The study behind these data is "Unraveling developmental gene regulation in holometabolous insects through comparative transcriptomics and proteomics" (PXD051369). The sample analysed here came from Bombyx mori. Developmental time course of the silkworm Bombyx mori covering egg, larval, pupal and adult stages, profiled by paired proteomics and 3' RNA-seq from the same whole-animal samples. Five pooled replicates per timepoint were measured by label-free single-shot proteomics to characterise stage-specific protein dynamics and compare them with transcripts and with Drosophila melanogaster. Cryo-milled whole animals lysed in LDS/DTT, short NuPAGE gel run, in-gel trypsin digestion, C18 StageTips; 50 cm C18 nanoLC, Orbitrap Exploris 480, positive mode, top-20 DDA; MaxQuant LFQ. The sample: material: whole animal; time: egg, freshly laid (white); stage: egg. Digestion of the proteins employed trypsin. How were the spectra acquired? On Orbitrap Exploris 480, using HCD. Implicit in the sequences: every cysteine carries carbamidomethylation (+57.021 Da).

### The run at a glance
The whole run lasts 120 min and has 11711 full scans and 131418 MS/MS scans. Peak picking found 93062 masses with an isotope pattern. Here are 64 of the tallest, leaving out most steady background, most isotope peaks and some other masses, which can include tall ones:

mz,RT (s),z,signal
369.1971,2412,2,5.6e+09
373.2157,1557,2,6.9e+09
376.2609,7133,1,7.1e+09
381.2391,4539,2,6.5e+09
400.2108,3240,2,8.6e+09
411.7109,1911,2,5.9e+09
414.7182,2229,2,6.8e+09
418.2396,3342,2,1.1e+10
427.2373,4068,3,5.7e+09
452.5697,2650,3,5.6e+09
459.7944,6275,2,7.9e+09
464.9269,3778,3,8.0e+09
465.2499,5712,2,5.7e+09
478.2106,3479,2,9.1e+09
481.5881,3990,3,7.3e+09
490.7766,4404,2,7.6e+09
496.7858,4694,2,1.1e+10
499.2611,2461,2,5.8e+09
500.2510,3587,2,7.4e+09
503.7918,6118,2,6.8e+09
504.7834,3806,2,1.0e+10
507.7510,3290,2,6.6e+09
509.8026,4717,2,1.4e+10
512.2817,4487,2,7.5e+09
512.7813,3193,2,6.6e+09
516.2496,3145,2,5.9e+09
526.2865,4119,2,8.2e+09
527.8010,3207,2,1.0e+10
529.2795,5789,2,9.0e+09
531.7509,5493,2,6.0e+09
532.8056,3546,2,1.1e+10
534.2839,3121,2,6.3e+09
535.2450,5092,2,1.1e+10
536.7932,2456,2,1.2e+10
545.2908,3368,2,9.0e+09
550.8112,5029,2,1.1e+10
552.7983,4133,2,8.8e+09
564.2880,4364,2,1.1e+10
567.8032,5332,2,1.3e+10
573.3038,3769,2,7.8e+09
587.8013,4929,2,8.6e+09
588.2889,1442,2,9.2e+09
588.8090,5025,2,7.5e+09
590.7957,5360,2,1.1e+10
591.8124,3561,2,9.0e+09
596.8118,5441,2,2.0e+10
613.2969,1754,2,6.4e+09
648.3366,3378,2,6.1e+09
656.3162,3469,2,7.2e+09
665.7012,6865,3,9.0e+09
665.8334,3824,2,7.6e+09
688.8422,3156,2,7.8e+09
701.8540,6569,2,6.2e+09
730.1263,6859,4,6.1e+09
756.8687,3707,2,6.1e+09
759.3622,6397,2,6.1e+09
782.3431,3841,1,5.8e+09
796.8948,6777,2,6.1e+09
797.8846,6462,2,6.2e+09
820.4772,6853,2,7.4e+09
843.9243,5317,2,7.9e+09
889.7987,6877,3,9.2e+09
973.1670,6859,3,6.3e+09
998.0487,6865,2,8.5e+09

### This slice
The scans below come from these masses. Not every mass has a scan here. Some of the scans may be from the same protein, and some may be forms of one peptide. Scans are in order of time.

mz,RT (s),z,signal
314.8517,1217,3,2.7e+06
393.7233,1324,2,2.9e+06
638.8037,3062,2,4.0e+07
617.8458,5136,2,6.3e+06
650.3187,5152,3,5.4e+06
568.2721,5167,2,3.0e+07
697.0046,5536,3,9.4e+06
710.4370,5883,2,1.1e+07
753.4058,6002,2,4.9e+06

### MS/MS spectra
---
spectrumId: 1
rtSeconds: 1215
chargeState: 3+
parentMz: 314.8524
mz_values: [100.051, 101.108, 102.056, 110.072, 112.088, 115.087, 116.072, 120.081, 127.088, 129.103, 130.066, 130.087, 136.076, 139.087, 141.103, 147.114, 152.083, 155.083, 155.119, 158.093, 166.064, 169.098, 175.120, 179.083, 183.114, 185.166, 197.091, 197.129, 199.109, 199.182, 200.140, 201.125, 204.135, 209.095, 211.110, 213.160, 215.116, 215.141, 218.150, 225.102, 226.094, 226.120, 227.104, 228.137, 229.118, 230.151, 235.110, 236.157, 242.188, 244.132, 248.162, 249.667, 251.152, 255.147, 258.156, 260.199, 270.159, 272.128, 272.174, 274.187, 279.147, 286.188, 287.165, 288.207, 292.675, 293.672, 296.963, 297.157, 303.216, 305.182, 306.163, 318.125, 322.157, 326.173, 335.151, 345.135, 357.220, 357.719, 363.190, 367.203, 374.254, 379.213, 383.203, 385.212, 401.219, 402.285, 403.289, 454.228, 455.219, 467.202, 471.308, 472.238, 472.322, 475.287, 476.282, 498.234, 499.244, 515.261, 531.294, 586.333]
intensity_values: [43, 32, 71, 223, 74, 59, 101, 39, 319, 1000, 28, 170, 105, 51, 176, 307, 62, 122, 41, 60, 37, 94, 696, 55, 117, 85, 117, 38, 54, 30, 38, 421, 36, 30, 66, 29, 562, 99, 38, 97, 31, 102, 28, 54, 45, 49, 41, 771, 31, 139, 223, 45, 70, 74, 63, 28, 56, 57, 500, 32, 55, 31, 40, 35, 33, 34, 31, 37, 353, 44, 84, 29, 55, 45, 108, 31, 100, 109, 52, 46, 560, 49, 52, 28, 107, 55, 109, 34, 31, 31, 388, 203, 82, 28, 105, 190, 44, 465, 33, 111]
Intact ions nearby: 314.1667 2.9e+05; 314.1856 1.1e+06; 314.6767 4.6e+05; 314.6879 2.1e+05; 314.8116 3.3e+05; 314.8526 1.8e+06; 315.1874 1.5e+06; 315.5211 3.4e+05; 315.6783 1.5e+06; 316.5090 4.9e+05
Peak assignments:
175.12,y1
303.22,y2
374.25,y3
471.31,y4
236.16,y4 2+
586.33,y5
293.67,y5 2+
357.72,y6 2+
229.12,b2
357.22,b3
472.24,b4
158.09,y1-NH3
286.19,y2-NH3
211.11,b2-H2O
454.23,b4-H2O
455.22,b4-NH3
201.13,a2
101.11,imm(K)
112.09,imm(R-NH3)
Likeliest peptide: DLKDPAKR
ID confidence: very strong

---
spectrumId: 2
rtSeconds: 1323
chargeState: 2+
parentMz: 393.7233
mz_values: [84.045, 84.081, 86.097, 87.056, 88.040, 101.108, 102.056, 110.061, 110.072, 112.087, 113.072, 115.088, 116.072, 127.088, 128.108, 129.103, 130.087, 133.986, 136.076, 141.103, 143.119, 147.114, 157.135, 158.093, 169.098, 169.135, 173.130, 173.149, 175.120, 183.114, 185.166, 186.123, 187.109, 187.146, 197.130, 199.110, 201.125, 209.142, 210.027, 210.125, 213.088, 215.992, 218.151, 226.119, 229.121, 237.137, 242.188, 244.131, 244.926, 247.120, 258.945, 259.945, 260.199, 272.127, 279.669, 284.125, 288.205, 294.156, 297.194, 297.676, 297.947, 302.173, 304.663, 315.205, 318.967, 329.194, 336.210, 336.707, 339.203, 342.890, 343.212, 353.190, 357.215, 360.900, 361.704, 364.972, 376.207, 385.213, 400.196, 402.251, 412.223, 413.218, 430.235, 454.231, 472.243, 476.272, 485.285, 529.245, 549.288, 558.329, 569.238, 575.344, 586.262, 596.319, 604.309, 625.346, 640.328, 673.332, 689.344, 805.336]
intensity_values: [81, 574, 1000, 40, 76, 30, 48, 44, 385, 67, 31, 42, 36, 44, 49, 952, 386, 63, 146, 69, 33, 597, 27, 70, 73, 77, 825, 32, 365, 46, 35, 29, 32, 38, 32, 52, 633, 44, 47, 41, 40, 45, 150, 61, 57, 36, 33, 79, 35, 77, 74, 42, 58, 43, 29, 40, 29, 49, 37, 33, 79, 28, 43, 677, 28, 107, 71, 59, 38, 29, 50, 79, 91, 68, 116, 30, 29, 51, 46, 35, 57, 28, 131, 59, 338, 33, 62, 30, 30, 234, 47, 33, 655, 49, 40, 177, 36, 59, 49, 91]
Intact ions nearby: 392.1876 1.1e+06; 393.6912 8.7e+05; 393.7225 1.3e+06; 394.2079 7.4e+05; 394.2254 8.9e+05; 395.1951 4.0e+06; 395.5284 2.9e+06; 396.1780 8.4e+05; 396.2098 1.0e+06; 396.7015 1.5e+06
Compared with scan 1, the neutral mass is about 156.10 Da lighter. Recurring here: that scan's b2, b3 and b4. Moved by the same mass, divided by the ion's charge: scan 1's y2 to 147.11 (y1 here), y3 to 218.15 (y2 here), y4 to 315.21 (y3 here), y5 to 430.24 (y4 here), y6 2+ to 279.67 (y5 2+ here).
Peak assignments:
147.11,y1
218.15,y2
315.21,y3
430.24,y4
558.33,y5
279.67,y5 2+
336.21,y6 2+
229.12,b2
357.22,b3
472.24,b4
129.10,y1-H2O
130.09,y1-NH3
297.19,y3-H2O
412.22,y4-H2O
339.20,b3-H2O
454.23,b4-H2O
88.04,a1
201.13,a2
385.21,prec-NH3 2+
284.13,internal DPA
84.08,imm(K-NH3)
86.10,imm(L/I)
101.11,imm(K)
Likeliest peptide: DLKDPAK
ID confidence: very strong

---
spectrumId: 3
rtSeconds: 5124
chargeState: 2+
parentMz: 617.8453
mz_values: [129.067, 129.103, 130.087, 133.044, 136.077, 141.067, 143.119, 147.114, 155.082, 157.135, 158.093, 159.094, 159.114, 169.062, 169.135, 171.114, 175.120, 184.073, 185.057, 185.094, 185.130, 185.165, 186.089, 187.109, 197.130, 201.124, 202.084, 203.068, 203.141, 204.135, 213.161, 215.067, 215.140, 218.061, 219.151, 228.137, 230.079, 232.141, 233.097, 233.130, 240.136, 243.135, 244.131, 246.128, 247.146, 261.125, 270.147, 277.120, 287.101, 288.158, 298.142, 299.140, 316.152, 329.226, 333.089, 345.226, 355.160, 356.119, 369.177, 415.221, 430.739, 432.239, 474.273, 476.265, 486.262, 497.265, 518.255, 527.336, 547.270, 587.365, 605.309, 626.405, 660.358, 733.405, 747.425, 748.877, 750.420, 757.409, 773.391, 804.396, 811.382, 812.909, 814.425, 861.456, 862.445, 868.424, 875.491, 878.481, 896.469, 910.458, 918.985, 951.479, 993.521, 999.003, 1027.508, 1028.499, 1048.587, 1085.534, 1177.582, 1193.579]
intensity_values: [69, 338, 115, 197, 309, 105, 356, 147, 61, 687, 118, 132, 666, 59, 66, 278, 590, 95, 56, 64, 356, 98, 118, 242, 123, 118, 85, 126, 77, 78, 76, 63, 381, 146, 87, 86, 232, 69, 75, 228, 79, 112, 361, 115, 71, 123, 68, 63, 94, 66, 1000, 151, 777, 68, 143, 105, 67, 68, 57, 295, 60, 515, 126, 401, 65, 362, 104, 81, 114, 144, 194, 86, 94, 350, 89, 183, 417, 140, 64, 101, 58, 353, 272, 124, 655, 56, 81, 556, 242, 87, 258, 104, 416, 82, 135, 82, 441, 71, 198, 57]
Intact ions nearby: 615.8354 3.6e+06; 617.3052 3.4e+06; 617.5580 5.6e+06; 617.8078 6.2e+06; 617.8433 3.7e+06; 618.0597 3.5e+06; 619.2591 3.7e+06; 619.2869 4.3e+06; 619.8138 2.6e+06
Peak assignments:
175.12,y1
345.23,y3
474.27,y4
750.42,y6
878.48,y7
1048.59,y9
187.11,b2
244.13,b3
158.09,y1-NH3
861.46,y7-NH3
430.74,y7-H2O 2+
159.11,a2
136.08,imm(Y)
Likeliest peptide: SVGIQYIEAVR
ID confidence: very strong
Probably mixed in: LANDGCIVQYRPEHGPLDAWR, charge 4, m/z 617.56; its peaks: b2 185.13, y3 432.24, y4 547.27, y6 757.41, y7 814.43, y10 1177.58

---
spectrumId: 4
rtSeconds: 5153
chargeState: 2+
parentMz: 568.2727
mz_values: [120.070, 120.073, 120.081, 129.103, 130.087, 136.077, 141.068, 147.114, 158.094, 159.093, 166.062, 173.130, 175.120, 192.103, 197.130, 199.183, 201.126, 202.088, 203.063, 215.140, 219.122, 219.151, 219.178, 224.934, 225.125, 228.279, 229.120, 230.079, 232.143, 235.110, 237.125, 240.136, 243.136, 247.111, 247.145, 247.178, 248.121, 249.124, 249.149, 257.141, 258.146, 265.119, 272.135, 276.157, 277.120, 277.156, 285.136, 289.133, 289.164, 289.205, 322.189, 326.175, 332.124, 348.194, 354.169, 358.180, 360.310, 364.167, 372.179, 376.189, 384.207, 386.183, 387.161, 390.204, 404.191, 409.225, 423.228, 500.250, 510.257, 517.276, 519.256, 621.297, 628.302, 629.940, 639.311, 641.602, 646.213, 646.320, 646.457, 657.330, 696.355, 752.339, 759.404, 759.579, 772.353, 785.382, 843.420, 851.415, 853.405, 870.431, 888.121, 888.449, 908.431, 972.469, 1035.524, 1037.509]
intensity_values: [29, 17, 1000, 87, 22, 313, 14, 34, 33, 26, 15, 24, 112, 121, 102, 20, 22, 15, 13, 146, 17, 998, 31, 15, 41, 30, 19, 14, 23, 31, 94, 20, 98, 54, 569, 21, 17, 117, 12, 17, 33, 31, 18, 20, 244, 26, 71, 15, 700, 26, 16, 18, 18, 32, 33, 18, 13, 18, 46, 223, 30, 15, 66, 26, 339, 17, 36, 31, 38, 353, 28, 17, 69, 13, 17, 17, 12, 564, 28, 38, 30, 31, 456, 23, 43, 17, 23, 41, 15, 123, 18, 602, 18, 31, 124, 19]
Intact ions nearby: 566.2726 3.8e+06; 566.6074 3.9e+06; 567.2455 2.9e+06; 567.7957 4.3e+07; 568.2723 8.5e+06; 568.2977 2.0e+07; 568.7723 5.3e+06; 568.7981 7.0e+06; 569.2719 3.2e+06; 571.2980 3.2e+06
Peak assignments:
147.11,y1
276.16,y2
423.23,y3
510.26,y4
657.33,y5
772.35,y6
972.47,y8
265.12,b2
129.10,y1-H2O
130.09,y1-NH3
258.15,y2-H2O
639.31,y5-H2O
853.41,y7-H2O
247.11,b2-H2O
237.13,a2
120.08,imm(F)
136.08,imm(Y)
Likeliest peptide: YTVDFSFEK
ID confidence: very strong
Probably mixed in: VFEIEIDGGR, charge 2, m/z 567.80; its peaks: y1 175.12, y2 232.14, b2 247.15, y3 289.16, b3 376.19, y4 404.19, y5 517.28, y6 646.32, y7 759.40, y8 888.45

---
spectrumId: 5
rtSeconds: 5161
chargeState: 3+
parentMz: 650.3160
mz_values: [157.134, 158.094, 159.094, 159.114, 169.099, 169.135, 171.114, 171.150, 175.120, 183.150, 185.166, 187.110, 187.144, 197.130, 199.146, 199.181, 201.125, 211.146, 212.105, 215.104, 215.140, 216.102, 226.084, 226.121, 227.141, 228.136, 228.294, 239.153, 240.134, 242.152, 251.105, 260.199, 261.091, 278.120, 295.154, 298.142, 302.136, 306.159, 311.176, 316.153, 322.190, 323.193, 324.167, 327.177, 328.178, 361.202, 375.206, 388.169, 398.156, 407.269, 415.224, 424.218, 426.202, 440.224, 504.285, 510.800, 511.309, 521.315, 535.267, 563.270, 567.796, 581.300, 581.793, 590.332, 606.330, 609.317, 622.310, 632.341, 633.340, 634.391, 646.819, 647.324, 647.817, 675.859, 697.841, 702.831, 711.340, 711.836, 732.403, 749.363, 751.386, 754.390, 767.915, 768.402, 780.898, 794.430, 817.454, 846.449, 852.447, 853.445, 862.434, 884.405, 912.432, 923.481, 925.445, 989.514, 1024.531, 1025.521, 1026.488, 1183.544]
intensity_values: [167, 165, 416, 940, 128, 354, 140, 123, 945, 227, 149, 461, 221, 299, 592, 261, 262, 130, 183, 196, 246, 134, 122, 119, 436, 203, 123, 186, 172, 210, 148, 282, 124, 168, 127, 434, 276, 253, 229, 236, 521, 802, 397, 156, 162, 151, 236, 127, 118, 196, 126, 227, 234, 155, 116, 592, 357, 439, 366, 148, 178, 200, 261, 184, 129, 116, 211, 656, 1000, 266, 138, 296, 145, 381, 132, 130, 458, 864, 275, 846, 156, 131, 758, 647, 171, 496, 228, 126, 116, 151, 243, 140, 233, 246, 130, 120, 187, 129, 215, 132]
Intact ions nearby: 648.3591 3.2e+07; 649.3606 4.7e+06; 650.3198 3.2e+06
Peak assignments:
260.20,y2
407.27,y3
521.32,y4
634.39,y5
794.43,y6
923.48,y7
187.11,b2
324.17,b3
535.27,b5
749.36,b7
912.43,b8
1026.49,b9
504.29,y4-NH3
1183.54,y9-NH3
169.10,b2-H2O
306.16,b3-H2O
159.11,a2
311.18,internal PNV
375.21,internal INF
388.17,internal CIN
426.20,internal PNVD
Likeliest peptide: SVHPNVDYNECINFLK
ID confidence: very strong

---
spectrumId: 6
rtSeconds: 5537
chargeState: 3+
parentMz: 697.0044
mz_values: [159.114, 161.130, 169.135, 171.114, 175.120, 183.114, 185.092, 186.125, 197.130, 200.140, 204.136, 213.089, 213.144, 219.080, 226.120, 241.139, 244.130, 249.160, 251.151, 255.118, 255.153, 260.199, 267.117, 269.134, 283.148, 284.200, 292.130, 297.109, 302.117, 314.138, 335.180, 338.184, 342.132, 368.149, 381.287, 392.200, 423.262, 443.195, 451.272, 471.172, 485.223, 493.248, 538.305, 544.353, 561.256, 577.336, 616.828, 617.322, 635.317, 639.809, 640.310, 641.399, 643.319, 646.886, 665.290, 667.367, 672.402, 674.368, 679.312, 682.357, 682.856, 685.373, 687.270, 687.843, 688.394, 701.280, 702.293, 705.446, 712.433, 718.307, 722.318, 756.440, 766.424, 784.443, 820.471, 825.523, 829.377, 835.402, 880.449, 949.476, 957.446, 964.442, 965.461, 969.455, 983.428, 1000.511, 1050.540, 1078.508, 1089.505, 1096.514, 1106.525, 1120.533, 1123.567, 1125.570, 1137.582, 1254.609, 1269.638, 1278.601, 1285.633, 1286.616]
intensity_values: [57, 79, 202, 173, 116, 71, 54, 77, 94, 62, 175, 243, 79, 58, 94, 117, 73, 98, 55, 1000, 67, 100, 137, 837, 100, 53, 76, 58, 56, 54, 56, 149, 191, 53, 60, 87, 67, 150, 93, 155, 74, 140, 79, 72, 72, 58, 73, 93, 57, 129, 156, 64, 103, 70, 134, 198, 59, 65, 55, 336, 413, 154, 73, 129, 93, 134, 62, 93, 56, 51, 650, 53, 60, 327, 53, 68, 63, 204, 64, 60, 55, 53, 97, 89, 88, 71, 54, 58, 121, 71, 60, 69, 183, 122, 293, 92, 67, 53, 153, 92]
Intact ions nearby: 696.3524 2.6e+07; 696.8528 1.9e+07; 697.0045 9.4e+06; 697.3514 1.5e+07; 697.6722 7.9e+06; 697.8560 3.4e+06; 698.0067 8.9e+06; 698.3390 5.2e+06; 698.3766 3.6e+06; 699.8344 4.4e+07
Peak assignments:
204.14,y2
335.18,y3
392.20,y4
493.25,y5
665.29,y7
722.32,y8
835.40,y9
964.44,y10
338.18,b3
451.27,b4
538.31,b5
685.37,b6
784.44,b7
1125.57,b10
1254.61,b11
186.13,y2-H2O
183.11,b2-H2O
667.37,b6-H2O
766.42,b7-H2O
342.13,internal PDE
Likeliest peptide: TVHLSFVPDEEIGGDTGMGK
ID confidence: very strong

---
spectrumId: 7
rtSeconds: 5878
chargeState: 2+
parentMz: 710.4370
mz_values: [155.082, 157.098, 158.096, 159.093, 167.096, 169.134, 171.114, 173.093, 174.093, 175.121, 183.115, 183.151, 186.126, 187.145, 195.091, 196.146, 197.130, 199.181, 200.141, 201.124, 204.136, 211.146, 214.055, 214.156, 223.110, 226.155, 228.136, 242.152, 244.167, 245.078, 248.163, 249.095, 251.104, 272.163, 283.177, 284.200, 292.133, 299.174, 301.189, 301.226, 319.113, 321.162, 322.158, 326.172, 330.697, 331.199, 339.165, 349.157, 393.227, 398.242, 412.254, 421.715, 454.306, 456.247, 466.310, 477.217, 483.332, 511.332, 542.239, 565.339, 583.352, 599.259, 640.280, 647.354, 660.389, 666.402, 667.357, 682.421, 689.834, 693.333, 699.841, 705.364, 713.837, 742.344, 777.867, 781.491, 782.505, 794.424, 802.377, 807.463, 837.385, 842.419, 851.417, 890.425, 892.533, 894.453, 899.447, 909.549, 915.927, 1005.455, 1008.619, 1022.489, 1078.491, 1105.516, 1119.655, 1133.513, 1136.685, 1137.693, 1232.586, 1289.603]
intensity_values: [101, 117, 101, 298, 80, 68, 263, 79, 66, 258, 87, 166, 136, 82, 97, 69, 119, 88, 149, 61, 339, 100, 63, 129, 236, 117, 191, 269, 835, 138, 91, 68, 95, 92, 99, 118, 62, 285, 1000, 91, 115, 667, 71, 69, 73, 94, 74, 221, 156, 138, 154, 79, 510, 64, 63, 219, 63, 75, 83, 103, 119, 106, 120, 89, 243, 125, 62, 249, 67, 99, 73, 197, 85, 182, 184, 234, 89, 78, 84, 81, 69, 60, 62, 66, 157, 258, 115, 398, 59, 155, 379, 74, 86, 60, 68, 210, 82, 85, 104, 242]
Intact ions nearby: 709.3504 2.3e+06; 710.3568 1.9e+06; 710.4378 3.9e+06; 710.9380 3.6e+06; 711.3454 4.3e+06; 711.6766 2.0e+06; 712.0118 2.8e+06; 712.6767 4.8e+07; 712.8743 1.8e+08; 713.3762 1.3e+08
Peak assignments:
244.17,y2
454.31,y4
583.35,y5
682.42,y6
781.49,y7
909.55,y8
1008.62,y9
1136.69,y10
171.11,b2
284.20,b3
412.25,b4
511.33,b5
226.16,y2-H2O
565.34,y5-H2O
892.53,y8-NH3
1119.66,y10-NH3
483.33,a5
299.17,internal GLQ
326.17,internal VEP
398.24,internal GLQV
456.25,internal QVVE
1137.69,y10 13C
Likeliest peptide: IGLQVQVVEPLPK
ID confidence: very strong

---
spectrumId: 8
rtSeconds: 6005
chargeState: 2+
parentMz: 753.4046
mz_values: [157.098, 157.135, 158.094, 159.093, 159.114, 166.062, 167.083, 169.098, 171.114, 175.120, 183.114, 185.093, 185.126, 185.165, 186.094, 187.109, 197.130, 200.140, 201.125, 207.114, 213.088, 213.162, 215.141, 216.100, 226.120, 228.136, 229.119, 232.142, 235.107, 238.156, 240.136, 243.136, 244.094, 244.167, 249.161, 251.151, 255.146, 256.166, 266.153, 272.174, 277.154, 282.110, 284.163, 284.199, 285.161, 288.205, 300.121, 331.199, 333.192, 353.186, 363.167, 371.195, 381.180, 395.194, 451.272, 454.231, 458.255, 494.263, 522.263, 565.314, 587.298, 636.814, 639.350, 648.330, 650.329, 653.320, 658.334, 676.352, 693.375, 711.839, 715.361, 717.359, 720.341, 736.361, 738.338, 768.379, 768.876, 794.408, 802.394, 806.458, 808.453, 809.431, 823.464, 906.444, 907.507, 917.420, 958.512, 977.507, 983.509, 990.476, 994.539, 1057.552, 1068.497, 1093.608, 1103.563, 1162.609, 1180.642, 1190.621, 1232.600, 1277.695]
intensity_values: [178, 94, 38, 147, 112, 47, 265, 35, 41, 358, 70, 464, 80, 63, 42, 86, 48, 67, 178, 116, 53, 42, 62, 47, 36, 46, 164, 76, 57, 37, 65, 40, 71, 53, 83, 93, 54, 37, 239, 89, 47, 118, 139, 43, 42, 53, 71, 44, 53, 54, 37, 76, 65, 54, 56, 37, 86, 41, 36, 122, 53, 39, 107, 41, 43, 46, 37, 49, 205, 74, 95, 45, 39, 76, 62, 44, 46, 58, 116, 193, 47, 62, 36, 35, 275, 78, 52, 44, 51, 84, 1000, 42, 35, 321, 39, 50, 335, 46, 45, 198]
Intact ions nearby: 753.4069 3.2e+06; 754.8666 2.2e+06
Peak assignments:
175.12,y1
288.21,y2
451.27,y3
565.31,y4
693.38,y5
806.46,y6
907.51,y7
994.54,y8
1093.61,y9
1180.64,y10
1277.70,y11
639.35,y11 2+
229.12,b2
158.09,y1-NH3
676.35,y5-NH3
977.51,y8-NH3
395.19,b4-H2O
494.26,b5-H2O
201.13,a2
157.10,internal PS-CO
159.11,internal SV-CO
167.08,internal PS-H2O
169.10,internal SV-H2O
185.09,internal PS
187.11,internal SV
197.13,internal TL-H2O
213.09,internal DP
215.14,internal TL
266.15,internal PSV-H2O
282.11,internal DPS-H2O
284.16,internal PSV
300.12,internal DPS
371.20,internal PSVS
Likeliest peptide: IDPSVSTLQNYLR
ID confidence: very strong

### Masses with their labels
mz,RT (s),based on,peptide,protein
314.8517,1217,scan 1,DLKDPAKR,RpL27
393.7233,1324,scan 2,DLKDPAK,RpL27
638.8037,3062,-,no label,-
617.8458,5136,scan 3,SVGIQYIEAVR,N-acyl-aliphatic-L-amino acid amidohydrolase (A0A8R2AST7)
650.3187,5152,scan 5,SVHPNVDYNECINFLK,N-acyl-aliphatic-L-amino acid amidohydrolase (A0A8R2AST7)
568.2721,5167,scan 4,YTVDFSFEK,RpL27
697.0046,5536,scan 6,TVHLSFVPDEEIGGDTGMGK,N-acyl-aliphatic-L-amino acid amidohydrolase (A0A8R2AST7)
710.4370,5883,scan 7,IGLQVQVVEPLPK,N-acyl-aliphatic-L-amino acid amidohydrolase (A0A8R2AST7)
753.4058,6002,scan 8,IDPSVSTLQNYLR,N-acyl-aliphatic-L-amino acid amidohydrolase (A0A8R2AST7)

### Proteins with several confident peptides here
- Scans 1, 2 and 4: 3 peptides of 60S ribosomal protein L27 (RpL27, Q5UAR2). These scans cover residues 85-93 and 98-105 of its 134 residues.
- Scans 3, 5, 6, 7 and 8: 5 peptides of N-acyl-aliphatic-L-amino acid amidohydrolase (A0A8R2AST7). These scans cover residues 12-24, 27-42, 48-60, 118-128 and 140-159 of its 403 residues.